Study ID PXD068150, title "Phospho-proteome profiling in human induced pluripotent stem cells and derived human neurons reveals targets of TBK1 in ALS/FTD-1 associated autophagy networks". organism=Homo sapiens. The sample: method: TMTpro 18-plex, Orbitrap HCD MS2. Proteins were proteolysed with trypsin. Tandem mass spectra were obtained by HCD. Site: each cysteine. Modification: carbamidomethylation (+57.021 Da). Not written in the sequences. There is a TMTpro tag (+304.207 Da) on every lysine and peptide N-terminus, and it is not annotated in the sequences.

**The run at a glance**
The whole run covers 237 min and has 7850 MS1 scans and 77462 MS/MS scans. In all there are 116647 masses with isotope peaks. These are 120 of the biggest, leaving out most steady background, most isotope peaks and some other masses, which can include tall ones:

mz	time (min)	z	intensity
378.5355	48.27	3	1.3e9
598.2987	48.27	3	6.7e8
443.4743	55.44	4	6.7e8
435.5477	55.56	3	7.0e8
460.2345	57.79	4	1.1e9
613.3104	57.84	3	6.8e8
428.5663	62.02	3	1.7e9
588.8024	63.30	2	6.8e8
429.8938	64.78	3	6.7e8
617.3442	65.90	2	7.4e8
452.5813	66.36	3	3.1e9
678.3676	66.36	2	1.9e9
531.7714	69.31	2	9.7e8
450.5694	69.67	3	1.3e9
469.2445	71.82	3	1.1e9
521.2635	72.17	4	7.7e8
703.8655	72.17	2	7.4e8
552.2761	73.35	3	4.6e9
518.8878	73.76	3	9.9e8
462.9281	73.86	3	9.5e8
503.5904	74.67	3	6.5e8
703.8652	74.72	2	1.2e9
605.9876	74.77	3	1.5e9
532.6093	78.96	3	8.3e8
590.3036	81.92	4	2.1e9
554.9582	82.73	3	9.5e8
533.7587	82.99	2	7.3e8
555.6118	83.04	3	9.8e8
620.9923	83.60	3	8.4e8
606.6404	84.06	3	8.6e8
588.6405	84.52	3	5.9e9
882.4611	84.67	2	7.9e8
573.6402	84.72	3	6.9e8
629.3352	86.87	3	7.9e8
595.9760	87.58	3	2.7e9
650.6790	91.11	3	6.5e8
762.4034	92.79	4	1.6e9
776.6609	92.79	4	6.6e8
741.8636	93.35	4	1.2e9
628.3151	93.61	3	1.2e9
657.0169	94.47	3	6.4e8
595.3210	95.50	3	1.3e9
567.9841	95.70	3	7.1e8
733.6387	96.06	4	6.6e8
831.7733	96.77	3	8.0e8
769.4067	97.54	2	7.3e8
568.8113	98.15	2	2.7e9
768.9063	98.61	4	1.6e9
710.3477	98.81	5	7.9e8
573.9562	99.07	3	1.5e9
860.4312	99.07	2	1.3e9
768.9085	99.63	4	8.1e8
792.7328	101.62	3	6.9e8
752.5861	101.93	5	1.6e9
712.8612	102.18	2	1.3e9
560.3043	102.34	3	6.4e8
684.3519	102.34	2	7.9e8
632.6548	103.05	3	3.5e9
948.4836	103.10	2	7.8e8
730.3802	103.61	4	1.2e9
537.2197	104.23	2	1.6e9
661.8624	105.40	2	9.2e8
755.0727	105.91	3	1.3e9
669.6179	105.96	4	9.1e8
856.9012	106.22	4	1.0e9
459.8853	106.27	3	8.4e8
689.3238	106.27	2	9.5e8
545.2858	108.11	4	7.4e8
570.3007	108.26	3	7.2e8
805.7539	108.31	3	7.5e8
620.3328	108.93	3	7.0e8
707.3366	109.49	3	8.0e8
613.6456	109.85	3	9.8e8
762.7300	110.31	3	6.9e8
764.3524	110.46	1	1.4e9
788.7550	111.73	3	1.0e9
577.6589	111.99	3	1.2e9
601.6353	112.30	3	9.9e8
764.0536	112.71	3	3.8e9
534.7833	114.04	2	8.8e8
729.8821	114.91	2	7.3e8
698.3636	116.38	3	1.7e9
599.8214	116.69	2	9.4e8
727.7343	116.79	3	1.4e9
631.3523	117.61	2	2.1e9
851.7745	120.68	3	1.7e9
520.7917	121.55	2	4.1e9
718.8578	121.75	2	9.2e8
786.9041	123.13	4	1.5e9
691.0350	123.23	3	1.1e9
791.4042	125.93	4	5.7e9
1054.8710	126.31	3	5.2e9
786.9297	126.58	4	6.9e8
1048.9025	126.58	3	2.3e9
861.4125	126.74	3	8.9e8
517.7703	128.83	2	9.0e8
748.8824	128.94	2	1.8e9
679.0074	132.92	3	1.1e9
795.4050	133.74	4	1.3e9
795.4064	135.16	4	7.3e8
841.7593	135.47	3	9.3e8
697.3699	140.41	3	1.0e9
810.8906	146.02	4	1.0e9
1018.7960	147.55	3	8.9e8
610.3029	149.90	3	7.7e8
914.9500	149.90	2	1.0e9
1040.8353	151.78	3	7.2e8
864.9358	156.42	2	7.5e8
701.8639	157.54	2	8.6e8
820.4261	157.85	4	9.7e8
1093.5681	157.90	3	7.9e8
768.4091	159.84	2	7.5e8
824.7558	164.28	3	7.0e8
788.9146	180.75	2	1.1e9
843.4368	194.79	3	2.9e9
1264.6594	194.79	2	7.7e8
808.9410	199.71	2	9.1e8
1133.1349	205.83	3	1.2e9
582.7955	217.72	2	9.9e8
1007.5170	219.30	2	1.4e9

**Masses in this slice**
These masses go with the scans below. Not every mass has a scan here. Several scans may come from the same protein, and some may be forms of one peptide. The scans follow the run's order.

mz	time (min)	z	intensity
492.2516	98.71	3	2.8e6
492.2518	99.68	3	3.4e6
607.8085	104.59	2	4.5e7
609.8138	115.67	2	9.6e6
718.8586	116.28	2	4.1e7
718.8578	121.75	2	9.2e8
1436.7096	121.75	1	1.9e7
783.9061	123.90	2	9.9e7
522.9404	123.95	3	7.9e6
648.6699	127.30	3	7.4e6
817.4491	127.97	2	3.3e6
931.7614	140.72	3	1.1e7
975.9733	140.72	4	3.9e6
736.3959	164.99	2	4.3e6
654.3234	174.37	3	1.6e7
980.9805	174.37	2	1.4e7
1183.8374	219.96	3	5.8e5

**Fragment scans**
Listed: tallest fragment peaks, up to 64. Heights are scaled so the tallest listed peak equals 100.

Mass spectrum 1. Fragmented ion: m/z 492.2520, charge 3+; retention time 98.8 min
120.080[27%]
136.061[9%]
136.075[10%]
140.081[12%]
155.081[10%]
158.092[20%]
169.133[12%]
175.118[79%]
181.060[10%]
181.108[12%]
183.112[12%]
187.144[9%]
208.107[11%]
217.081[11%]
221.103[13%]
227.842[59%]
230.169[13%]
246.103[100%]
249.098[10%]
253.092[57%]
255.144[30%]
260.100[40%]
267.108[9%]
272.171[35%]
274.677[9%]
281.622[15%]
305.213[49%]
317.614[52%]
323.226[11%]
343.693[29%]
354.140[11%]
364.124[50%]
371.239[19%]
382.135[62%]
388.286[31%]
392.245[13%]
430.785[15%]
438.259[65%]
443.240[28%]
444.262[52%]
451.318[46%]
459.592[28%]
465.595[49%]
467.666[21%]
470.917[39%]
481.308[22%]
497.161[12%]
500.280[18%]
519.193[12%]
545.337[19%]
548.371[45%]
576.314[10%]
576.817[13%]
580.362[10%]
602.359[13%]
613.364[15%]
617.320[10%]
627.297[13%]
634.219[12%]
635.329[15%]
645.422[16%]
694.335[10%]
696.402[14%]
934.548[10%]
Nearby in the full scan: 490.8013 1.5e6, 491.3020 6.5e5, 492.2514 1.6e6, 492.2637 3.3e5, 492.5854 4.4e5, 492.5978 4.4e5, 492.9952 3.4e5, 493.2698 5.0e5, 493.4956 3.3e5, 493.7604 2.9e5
Peak annotations: 175.12 = y1; 272.17 = y2; 371.24 = y3; 500.28 = y4; 613.36 = y5; 392.25 = b1; 274.68 = b2++; 158.09 = y1-NH3; 255.14 = y2-NH3; 696.40 = y6-CH4SO; 459.59 = precursor-H3PO4+++; 470.92 = precursor-CH4SO+++; 305.21 = intact tag
Peptide: SRS(ph)M(ox)LEVPR
Conf.: strong, 95%
Lower-ranked matches: none
Source protein: Pleckstrin homology domain-containing family A member 7 (PLEKHA7, Q6IQ23)

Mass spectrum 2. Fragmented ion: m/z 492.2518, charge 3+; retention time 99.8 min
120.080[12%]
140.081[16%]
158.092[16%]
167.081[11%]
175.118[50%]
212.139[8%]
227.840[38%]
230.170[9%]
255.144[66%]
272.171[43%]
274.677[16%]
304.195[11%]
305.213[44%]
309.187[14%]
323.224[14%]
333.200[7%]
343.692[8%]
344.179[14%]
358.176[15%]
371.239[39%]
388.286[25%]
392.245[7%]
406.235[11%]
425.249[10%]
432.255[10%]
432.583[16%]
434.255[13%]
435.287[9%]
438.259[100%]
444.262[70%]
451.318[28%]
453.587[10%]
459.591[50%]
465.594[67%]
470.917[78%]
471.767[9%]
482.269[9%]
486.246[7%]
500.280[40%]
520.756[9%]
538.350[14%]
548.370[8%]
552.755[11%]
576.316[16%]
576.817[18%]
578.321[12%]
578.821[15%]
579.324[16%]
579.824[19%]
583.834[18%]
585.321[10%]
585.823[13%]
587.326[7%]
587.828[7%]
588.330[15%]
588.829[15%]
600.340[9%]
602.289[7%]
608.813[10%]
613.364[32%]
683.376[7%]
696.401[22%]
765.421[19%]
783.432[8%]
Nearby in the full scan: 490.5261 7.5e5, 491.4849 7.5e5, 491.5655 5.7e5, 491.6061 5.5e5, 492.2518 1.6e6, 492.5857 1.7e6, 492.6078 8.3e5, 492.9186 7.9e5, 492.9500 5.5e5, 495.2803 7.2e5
Same precursor as scan 1. Shared peaks include scan 1's b1, b2++, y1, y2, y3, y4 and y5.
Peak annotations: 175.12 = y1; 272.17 = y2; 371.24 = y3; 500.28 = y4; 613.36 = y5; 392.25 = b1; 274.68 = b2++; 358.18 = b3++; 552.76 = b6++; 602.29 = b7++; 158.09 = y1-NH3; 255.14 = y2-NH3; 482.27 = y4-H2O; 696.40 = y6-CH4SO; 309.19 = b3-H3PO4++; 459.59 = precursor-H3PO4+++; 470.92 = precursor-CH4SO+++; 486.25 = precursor-H2O+++; 305.21 = intact tag
Peptide: SRS(ph)M(ox)LEVPR
Conf.: very strong, 98%
Lower-ranked matches: none
Source protein: Pleckstrin homology domain-containing family A member 7 (PLEKHA7, Q6IQ23)

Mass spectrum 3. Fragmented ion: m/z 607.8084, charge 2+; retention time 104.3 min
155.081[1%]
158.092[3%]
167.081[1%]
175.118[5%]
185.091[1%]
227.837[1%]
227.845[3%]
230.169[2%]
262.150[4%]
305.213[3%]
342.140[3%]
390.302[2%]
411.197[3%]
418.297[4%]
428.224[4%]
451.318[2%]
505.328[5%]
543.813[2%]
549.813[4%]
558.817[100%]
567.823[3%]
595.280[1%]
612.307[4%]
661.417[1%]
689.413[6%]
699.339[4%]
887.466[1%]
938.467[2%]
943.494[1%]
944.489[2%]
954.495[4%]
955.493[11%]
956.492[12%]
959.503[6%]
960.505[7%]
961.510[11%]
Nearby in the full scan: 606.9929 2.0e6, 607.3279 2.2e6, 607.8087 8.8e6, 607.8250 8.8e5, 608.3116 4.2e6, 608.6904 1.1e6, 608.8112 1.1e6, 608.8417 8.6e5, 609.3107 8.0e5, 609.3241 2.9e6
Peak annotations: 175.12 = y1; 262.15 = y2; 418.30 = b1; 505.33 = b2; 689.41 = b4; 158.09 = y1-NH3; 428.22 = y4-H3PO4; 612.31 = y6-H3PO4; 699.34 = y7-H3PO4; 390.30 = a1; 661.42 = a4; 558.82 = precursor-H3PO4++; 167.08 = internal SP-H2O; 185.09 = internal SP; 305.21 = intact tag
Peptide: LSPSPS(ph)SR
Conf.: strong, 85%
Lower-ranked matches: LSPSPSS(ph)R (very weak, 5%)
These differ only in where the modification sits.
Source protein: Lamin-B1 (LMNB1, P20700) (or a close relative)

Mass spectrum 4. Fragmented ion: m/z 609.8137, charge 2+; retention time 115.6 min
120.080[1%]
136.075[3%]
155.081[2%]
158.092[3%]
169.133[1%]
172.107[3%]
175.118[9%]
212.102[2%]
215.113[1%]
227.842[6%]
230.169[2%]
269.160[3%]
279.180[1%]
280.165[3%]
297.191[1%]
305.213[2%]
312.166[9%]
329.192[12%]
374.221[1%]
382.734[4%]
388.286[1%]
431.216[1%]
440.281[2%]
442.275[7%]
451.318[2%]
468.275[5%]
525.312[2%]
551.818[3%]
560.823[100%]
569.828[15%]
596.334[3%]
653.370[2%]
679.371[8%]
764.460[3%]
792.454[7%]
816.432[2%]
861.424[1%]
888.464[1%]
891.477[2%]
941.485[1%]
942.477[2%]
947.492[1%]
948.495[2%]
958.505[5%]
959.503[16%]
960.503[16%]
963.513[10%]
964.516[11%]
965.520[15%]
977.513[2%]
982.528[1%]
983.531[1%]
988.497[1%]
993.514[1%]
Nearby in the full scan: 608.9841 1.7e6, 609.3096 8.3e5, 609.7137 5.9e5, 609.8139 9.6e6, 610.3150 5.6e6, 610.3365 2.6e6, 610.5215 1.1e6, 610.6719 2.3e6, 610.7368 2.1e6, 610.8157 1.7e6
Peak annotations: 175.12 = y1; 329.19 = y3; 442.28 = y4; 468.28 = b1; 596.33 = b2; 158.09 = y1-NH3; 215.11 = y2-NH3; 312.17 = y3-NH3; 525.31 = y5-H3PO4; 653.37 = y6-H3PO4; 679.37 = b3-H3PO4; 792.45 = b4-H3PO4; 440.28 = a1; 560.82 = precursor-H3PO4++; 155.08 = internal PG; 136.08 = Imm-Y; 305.21 = intact tag
Peptide: YQT(ph)LPGR
Conf.: very strong, 99%
Lower-ranked matches: none
Source protein: Pleckstrin homology domain-containing family A member 7 (PLEKHA7, Q6IQ23)

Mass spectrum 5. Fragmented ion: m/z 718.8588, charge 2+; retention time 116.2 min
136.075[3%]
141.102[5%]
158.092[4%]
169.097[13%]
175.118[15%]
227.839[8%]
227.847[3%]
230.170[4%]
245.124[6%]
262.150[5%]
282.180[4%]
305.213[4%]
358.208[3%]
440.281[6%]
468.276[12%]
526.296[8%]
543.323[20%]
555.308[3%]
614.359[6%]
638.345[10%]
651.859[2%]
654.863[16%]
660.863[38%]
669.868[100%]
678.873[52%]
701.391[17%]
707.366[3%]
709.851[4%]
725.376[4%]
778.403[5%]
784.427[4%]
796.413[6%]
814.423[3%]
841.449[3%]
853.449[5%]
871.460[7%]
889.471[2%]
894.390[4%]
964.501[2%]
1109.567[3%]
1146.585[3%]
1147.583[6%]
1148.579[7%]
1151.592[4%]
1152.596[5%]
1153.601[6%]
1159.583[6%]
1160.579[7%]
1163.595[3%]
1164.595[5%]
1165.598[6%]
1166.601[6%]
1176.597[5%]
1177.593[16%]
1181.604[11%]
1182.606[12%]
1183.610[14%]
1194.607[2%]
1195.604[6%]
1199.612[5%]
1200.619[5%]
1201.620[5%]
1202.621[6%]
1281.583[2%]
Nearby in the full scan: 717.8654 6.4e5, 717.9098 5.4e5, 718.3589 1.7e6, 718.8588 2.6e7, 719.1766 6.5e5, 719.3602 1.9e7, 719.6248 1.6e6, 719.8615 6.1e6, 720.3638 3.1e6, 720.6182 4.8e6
Peak annotations: 175.12 = y1; 262.15 = y2; 543.32 = y5; 614.36 = y6; 701.39 = y7; 468.28 = b1; 555.31 = b2; 894.39 = b5; 158.09 = y1-NH3; 245.12 = y2-NH3; 358.21 = y3-NH3; 526.30 = y5-NH3; 784.43 = y8-H3PO4; 871.46 = y9-H3PO4; 638.35 = b3-H3PO4; 725.38 = b4-H3PO4; 796.41 = b5-H3PO4; 964.50 = b7-H3PO4; 440.28 = a1; 669.87 = precursor-H3PO4++; 709.85 = precursor-H2O++; 141.10 = internal AP-CO; 169.10 = internal AP; 282.18 = internal PAI; 136.08 = Imm-Y; 305.21 = intact tag
Peptide: YST(ph)SAPAISR
Conf.: strong, 95%
Lower-ranked matches: none
Source protein: Claudin-6 (CLDN6, P56747)

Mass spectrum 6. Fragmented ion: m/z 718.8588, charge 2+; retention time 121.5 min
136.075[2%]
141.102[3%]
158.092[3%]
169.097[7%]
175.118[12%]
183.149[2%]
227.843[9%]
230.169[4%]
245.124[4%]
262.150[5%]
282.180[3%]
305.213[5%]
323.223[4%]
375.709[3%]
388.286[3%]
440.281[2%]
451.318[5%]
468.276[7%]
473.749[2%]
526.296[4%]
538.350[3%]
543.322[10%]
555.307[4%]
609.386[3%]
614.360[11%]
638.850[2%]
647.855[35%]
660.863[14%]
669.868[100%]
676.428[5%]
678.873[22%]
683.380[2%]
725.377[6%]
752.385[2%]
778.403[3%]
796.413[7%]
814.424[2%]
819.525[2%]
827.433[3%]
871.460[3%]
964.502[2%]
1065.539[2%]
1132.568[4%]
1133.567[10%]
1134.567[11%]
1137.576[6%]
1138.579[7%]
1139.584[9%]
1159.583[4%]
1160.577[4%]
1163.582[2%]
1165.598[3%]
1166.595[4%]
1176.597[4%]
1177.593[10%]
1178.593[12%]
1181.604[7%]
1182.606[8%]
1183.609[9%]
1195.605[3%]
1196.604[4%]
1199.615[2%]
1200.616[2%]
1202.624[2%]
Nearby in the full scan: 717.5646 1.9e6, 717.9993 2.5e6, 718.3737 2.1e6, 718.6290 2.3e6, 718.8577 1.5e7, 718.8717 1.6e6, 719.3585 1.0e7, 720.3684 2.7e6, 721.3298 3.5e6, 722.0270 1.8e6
The same precursor as scan 5, but 5 min later. A modification may sit on another residue here, which would move the fragments between the two sites. Recurring here: scan 5's b1, b2, y1, y2, y5 and y6.
Peak annotations: 175.12 = y1; 262.15 = y2; 543.32 = y5; 614.36 = y6; 468.28 = b1; 555.31 = b2; 158.09 = y1-NH3; 245.12 = y2-NH3; 526.30 = y5-NH3; 683.38 = y7-H3PO4; 871.46 = y9-H3PO4; 725.38 = b4-H3PO4; 796.41 = b5-H3PO4; 964.50 = b7-H3PO4; 440.28 = a1; 669.87 = precursor-H3PO4++; 141.10 = internal AP-CO; 169.10 = internal AP; 282.18 = internal PAI; 136.08 = Imm-Y; 305.21 = intact tag
Peptide: YSTS(ph)APAISR
Conf.: strong, 90%
Lower-ranked matches: YST(ph)SAPAISR (very weak, 10%)
These differ only in where the modification sits.
Source protein: Claudin-6 (CLDN6, P56747)

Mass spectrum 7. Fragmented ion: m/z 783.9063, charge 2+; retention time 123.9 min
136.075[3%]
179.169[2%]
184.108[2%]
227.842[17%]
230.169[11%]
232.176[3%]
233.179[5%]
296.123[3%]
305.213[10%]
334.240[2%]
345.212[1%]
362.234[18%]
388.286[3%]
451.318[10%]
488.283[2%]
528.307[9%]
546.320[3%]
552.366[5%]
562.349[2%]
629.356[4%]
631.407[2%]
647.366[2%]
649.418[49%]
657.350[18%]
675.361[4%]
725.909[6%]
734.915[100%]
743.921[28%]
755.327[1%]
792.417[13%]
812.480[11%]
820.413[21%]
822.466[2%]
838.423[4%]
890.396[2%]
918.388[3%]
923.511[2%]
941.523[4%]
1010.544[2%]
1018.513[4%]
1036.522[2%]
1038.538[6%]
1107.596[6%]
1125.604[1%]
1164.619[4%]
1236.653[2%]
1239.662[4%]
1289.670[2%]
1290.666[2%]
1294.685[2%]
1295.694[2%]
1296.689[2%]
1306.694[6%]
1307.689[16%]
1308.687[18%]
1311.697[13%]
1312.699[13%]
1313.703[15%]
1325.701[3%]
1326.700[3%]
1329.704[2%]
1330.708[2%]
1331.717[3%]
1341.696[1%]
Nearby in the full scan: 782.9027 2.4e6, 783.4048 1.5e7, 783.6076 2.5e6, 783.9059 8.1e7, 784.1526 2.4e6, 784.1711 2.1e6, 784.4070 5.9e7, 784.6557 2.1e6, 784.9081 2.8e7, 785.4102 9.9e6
Peak annotations: 451.32 = y1; 552.37 = y2; 649.42 = y3; 812.48 = y4; 941.52 = y5; 362.23 = b1; 755.33 = b4; 918.39 = b5; 631.41 = y3-H2O; 923.51 = y5-H2O; 1010.54 = y6-H3PO4; 1107.60 = y7-H3PO4; 528.31 = b3-H3PO4; 657.35 = b4-H3PO4; 820.41 = b5-H3PO4; 1018.51 = b7-H3PO4; 334.24 = a1; 890.40 = a5; 734.92 = precursor-H3PO4++; 136.08 = Imm-Y; 305.21 = intact tag
Peptide: GPS(ph)EYPTK
Conf.: very strong, 99%
Lower-ranked matches: none
Source protein: Claudin-6 (CLDN6, P56747)

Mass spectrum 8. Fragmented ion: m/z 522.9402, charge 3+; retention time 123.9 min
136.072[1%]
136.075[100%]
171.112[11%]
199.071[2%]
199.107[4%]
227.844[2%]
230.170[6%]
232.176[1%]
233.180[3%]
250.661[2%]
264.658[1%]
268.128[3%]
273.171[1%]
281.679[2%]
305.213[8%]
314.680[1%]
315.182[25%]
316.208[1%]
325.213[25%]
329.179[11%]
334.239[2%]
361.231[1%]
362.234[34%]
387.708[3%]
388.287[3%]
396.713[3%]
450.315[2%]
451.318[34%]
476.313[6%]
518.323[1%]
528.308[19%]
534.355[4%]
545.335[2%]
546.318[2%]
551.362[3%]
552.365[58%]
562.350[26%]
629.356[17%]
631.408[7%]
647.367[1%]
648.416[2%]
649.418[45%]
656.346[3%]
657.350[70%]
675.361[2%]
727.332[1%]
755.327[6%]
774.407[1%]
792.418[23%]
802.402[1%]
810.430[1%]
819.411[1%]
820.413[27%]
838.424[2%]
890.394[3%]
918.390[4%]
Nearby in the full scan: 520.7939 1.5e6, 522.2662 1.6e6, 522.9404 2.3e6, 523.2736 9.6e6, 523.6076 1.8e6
The same neutral mass as scan 7, in a different charge state and at about the same time. Recurring here: that scan's b1, b4, b5, y1, y2 and y3.
Peak annotations: 451.32 = y1; 552.37 = y2; 649.42 = y3; 325.21 = y3++; 362.23 = b1; 755.33 = b4; 918.39 = b5; 534.36 = y2-H2O; 631.41 = y3-H2O; 316.21 = y3-H2O++; 528.31 = b3-H3PO4; 657.35 = b4-H3PO4; 820.41 = b5-H3PO4; 334.24 = a1; 727.33 = a4; 890.39 = a5; 171.11 = internal PT-CO; 199.11 = internal PT; 136.08 = Imm-Y; 305.21 = intact tag
Peptide: GPS(ph)EYPTK
Conf.: very strong, 99%
Lower-ranked matches: none
Source protein: Claudin-6 (CLDN6, P56747)

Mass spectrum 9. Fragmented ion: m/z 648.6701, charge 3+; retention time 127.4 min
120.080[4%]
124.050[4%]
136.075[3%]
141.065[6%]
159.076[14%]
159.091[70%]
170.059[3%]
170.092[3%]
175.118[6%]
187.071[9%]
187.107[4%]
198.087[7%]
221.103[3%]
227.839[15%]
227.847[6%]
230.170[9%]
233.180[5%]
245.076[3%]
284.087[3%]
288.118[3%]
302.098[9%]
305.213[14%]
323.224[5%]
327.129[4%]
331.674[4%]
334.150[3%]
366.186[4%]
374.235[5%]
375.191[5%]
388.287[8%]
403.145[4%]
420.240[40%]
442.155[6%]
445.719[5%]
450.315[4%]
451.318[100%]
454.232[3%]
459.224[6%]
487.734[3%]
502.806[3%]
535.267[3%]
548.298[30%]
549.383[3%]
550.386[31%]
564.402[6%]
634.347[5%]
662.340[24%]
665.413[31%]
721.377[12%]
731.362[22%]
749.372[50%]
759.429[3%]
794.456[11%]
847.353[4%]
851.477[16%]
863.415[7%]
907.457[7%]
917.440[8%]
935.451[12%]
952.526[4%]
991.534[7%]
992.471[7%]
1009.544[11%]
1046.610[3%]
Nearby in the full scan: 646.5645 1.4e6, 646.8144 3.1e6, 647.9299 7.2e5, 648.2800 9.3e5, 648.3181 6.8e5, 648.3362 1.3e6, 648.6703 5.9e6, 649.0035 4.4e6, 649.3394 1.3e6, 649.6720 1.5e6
Peak annotations: 451.32 = y1; 550.39 = y2; 665.41 = y3; 794.46 = y4; 851.48 = y5; 952.53 = y6; 1009.54 = y7; 420.24 = b1; 548.30 = b2; 662.34 = b3; 749.37 = b4; 935.45 = b5; 992.47 = b6; 991.53 = y7-H2O; 731.36 = b4-H2O; 917.44 = b5-H2O; 634.35 = a3; 721.38 = a4; 907.46 = a5; 141.07 = internal GT-H2O; 159.08 = internal GT; 187.07 = internal GE; 245.08 = internal ED; 284.09 = internal GED-H2O; 288.12 = internal TGE; 302.10 = internal GED; 403.15 = internal TGED; 159.09 = Imm-W; 305.21 = intact tag
Peptide: N(deam)QNSWGTGEDVK
Conf.: very strong, 99%
Lower-ranked matches: none
Source protein: Lamin-B1 (LMNB1, P20700)

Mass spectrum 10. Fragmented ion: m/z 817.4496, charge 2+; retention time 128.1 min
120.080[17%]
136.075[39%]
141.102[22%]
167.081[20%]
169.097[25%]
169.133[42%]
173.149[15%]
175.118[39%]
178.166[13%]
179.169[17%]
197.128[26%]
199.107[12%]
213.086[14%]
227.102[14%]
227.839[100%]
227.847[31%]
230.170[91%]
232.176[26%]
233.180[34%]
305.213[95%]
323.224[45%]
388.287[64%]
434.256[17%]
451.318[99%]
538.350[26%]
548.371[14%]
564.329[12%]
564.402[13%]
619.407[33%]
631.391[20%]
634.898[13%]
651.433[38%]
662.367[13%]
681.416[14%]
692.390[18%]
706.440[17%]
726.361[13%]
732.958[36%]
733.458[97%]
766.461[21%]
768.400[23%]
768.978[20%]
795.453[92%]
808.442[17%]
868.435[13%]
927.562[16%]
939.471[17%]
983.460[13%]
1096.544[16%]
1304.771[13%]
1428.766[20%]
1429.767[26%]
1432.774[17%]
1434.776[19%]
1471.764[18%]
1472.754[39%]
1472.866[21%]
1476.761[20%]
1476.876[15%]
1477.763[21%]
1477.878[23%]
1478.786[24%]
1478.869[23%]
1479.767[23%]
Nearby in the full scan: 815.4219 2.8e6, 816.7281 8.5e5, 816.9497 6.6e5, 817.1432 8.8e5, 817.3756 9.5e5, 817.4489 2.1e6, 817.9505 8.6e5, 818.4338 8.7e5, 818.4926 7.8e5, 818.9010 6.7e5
Peak annotations: 451.32 = y1; 538.35 = y2; 651.43 = y3; 766.46 = y4; 434.26 = b1; 726.36 = b3; 868.44 = b5; 983.46 = b6; 1096.54 = b7; 808.44 = precursor-H2O++; 136.08 = Imm-Y; 305.21 = intact tag
Peptide: EYEAAN(deam)LSK
Conf.: very weak, 30%
Lower-ranked matches: EYEAALN(deam)SK (very weak, 30%)
These differ by one swap of neighbours.

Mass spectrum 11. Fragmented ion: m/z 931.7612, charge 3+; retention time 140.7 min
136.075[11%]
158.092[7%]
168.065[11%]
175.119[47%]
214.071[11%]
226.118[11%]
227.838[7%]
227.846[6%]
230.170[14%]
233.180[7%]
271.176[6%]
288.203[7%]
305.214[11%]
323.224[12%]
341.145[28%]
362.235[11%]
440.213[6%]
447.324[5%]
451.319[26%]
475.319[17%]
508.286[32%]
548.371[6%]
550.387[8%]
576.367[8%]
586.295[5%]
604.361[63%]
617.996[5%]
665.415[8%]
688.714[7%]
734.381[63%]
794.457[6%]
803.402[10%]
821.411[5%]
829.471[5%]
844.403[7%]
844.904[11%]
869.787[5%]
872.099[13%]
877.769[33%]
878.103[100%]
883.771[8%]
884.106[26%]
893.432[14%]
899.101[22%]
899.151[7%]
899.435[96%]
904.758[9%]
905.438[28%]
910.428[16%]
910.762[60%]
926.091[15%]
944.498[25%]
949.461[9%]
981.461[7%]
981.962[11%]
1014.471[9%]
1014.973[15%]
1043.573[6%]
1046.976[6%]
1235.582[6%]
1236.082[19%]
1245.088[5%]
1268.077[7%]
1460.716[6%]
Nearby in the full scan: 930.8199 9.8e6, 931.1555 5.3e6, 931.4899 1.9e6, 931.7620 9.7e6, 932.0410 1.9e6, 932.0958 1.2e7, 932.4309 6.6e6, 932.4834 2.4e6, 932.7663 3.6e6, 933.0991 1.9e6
Peak annotations: 175.12 = y1; 288.20 = y2; 508.29 = y4; 734.38 = y6; 362.24 = b1; 475.32 = b2; 604.36 = b3; 829.47 = b5; 944.50 = b6; 1043.57 = b7; 1460.72 = b11; 158.09 = y1-NH3; 271.18 = y2-NH3; 803.40 = y7-H3PO4; 1235.58 = y10-H3PO4; 981.46 = b15-H3PO4++; 447.32 = a2; 576.37 = a3; 899.10 = precursor-H3PO4+++; 910.43 = precursor-CH4SO+++; 926.09 = precursor-NH3+++; 341.15 = internal PQD; 440.21 = internal PQDV; 136.08 = Imm-Y; 305.21 = intact tag; 981.96 = b15-H3PO4++ M+1
Peptide: GLEPQDVQSSDEM(ox)RS(ph)PEGYLR
Conf.: strong, 90%
Lower-ranked matches: GLEPQDVQS(ph)SDEM(ox)RSPEGYLR (very weak, 5%)
These differ only in where the modification sits.
Source protein: Zinc finger protein 768 (ZNF768, Q9H5H4)

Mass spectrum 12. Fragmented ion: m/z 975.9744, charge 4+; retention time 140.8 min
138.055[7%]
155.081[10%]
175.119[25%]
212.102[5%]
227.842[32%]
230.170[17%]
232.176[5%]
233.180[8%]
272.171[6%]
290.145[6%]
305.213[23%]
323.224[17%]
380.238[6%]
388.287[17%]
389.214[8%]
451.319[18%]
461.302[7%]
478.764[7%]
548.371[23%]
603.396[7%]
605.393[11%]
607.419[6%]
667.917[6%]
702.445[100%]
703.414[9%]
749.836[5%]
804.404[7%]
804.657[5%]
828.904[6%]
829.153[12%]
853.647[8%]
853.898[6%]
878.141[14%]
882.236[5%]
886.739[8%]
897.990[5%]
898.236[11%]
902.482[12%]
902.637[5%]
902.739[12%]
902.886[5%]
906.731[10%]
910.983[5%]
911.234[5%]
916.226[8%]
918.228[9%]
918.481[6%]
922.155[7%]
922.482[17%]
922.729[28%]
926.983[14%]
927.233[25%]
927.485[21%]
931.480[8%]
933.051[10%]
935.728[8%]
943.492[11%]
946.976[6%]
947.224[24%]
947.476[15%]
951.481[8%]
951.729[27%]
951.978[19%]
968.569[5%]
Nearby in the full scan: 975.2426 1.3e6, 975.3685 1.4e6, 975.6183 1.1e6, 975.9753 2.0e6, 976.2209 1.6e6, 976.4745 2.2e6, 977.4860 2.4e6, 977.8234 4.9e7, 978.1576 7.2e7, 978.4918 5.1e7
Peak annotations: 451.32 = y1; 548.37 = y2; 605.39 = y3; 702.45 = y4; 603.40 = y6++; 667.92 = y7++; 933.05 = y13++; 968.57 = y14++; 703.41 = b3; 478.76 = b6-H3PO4++; 749.84 = b10-H3PO4++; 951.48 = precursor-H3PO4++++; 305.21 = intact tag; 951.73 = precursor-H3PO4++++ M+1; 951.98 = precursor-H3PO4++++ M+2
Peptide: NQRPSS(ph)M(ox)VS(ph)ETS(ph)TAGTASTLEAKPGPK
Conf.: very weak, 20%
Lower-ranked matches: NQRPS(ph)SM(ox)VS(ph)ETS(ph)TAGTASTLEAKPGPK (very weak, 10%); NQRPSS(ph)M(ox)VS(ph)ETST(ph)AGTASTLEAKPGPK (very weak, 10%); NQRPS(ph)SM(ox)VS(ph)ETST(ph)AGTASTLEAKPGPK (very weak, 10%)
These differ only in where the modification sits.
Source protein: Pleckstrin homology domain-containing family A member 7 (PLEKHA7, Q6IQ23), if the peptide is right

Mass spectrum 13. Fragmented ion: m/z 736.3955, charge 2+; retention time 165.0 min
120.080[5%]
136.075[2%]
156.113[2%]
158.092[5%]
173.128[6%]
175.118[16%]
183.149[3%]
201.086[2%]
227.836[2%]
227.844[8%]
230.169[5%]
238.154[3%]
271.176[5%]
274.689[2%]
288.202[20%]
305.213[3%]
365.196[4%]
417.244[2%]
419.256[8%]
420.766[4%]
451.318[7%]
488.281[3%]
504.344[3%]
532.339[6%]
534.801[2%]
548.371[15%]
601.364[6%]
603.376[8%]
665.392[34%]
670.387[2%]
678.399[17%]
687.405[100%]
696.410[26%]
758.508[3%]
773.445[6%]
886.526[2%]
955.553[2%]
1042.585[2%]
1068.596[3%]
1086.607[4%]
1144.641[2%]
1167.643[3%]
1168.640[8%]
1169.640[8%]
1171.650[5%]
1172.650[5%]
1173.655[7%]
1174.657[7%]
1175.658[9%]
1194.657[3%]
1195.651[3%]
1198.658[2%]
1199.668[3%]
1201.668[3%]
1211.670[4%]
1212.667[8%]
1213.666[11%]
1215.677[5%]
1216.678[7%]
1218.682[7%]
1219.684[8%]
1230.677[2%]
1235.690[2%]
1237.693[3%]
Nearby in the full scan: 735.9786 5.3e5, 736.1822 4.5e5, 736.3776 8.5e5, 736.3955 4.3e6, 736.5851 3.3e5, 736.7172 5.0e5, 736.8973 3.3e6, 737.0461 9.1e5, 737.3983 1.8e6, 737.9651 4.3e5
Peak annotations: 175.12 = y1; 288.20 = y2; 417.24 = y3; 488.28 = y4; 601.36 = y5; 419.26 = b1; 532.34 = b2; 603.38 = b3; 158.09 = y1-NH3; 271.18 = y2-NH3; 670.39 = y6-H3PO4; 955.55 = y9-H3PO4; 773.45 = b5-H3PO4; 886.53 = b6-H3PO4; 1086.61 = b8-H3PO4; 504.34 = a2; 687.41 = precursor-H3PO4++; 201.09 = internal AE; 305.21 = intact tag
Peptide: NLATS(ph)LAELR
Conf.: strong, 90%
Lower-ranked matches: NLAT(ph)SLAELR (very weak, 10%)
These differ only in where the modification sits.
Source protein: Talin-2 (TLN2, Q9Y4G6)

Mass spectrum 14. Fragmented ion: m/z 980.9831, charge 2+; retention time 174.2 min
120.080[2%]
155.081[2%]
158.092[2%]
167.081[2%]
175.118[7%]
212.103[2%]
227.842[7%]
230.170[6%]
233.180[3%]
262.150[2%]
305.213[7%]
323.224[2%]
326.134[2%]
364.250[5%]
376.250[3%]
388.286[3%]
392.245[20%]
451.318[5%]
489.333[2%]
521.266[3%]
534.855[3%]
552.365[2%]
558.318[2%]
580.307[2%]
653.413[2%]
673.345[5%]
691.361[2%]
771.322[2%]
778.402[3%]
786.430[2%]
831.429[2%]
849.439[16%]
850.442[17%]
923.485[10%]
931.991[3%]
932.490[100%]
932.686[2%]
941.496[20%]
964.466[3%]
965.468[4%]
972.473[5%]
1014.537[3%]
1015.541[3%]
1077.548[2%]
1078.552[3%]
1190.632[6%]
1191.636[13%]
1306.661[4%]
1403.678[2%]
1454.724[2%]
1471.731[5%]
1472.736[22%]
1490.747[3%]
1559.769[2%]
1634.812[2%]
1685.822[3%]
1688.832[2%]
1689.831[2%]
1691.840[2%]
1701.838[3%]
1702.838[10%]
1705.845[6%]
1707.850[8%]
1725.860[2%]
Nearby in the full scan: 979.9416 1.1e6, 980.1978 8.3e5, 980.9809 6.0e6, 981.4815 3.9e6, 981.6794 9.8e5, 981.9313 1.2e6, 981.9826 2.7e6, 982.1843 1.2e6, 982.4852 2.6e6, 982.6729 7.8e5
Peak annotations: 175.12 = y1; 262.15 = y2; 521.27 = y5; 778.40 = y8; 849.44 = y9; 964.47 = y10; 1077.55 = y11; 1190.63 = y12; 392.25 = b1; 771.32 = b4; 158.09 = y1-NH3; 831.43 = y9-H2O; 1471.73 = y15-H3PO4; 558.32 = b3-H3PO4; 673.35 = b4-H3PO4; 786.43 = b5-H3PO4; 1014.54 = b7-H3PO4; 364.25 = a1; 931.99 = precursor-H3PO4++; 305.21 = intact tag; 850.44 = y9 M+1; 1015.54 = b7-H3PO4 M+1
Peptide: SPS(ph)DLLDASAVSATSR
Conf.: strong, 95%
Lower-ranked matches: none
Source protein: Syntaxin-10 (STX10, O60499)

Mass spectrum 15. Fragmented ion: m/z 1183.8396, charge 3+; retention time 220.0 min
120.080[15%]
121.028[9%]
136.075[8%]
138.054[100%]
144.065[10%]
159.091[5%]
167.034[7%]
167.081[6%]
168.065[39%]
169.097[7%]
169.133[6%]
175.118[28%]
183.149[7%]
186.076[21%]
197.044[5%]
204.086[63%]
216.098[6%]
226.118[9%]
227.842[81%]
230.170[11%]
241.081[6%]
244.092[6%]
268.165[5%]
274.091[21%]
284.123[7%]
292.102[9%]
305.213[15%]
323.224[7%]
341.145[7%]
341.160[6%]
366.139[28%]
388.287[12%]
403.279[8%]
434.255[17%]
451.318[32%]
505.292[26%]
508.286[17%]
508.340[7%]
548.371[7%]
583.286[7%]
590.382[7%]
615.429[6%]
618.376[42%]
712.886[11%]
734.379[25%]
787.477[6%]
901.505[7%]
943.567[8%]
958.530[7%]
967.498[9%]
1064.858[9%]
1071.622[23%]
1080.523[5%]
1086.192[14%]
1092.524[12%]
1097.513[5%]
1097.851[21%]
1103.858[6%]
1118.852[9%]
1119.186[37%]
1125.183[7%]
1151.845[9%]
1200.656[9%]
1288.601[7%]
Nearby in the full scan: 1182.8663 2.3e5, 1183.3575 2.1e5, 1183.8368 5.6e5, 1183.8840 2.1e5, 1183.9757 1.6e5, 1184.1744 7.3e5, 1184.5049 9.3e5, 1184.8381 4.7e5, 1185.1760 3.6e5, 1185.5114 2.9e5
Against scan 11, this peptide measures about 756.24 Da heavier. Shared peaks include that scan's y1, y4 and y6.
Peak annotations: 175.12 = y1; 508.29 = y4; 734.38 = y6; 434.26 = b1; 505.29 = b2; 618.38 = b3; 901.51 = b5; 958.53 = b6; 1200.66 = b8; 590.38 = a3; 284.12 = internal PEG; 341.15 = internal PQD; 341.16 = internal PWG; 583.29 = internal PWGLE; 136.08 = Imm-Y; 159.09 = Imm-W; 305.21 = intact tag
Peptide: EALPWGLEPQDVQS(ph)S(ph)DEM(ox)RS(ph)PEGYLR
Conf.: moderate, 75%
Lower-ranked matches: none
Source protein: Zinc finger protein 768 (ZNF768, Q9H5H4), if the peptide is right

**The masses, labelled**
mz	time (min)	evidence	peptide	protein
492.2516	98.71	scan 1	SRS(ph)M(ox)LEVPR	PLEKHA7
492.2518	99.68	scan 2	SRS(ph)M(ox)LEVPR	PLEKHA7
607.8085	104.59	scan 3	LSPSPS(ph)SR (site uncertain)	LMNB1 (or a close relative)
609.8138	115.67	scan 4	YQT(ph)LPGR	PLEKHA7
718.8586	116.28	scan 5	YST(ph)SAPAISR	CLDN6
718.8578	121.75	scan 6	YSTS(ph)APAISR (site uncertain)	CLDN6
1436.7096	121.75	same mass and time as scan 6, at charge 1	YSTS(ph)APAISR (site uncertain)	CLDN6
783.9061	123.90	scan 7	GPS(ph)EYPTK	CLDN6
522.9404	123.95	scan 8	GPS(ph)EYPTK	CLDN6
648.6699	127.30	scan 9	N(deam)QNSWGTGEDVK	LMNB1
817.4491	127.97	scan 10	EYEAAN(deam)LSK (only a guess)	-
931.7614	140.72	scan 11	GLEPQDVQSSDEM(ox)RS(ph)PEGYLR (site uncertain)	ZNF768
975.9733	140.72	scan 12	NQRPSS(ph)M(ox)VS(ph)ETS(ph)TAGTASTLEAKPGPK (only a guess)	PLEKHA7, if the peptide is right
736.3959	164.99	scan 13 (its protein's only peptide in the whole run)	NLATS(ph)LAELR (site uncertain)	TLN2 (rests on one peptide)
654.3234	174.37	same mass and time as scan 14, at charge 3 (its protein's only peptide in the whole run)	SPS(ph)DLLDASAVSATSR	STX10 (rests on one peptide)
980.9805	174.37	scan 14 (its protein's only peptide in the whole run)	SPS(ph)DLLDASAVSATSR	STX10 (rests on one peptide)
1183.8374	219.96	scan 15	EALPWGLEPQDVQS(ph)S(ph)DEM(ox)RS(ph)PEGYLR (uncertain)	ZNF768, if the peptide is right

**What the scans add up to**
- Scans 1, 2 and 4: 2 peptides of Pleckstrin homology domain-containing family A member 7 (PLEKHA7, Q6IQ23). These scans cover residues 554-562 and 1011-1017 of its 1121 residues. Scan 12 may belong here too.
- Scans 3 and 9: 2 peptides of Lamin-B1 (LMNB1, P20700). These scans cover residues 390-397 and 517-528 of its 586 residues. 1 of the peptides could also come from a close relative.
- Scans 5, 6, 7 and 8: 2 peptides of Claudin-6 (CLDN6, P56747). These scans cover residues 200-217 of its 220 residues.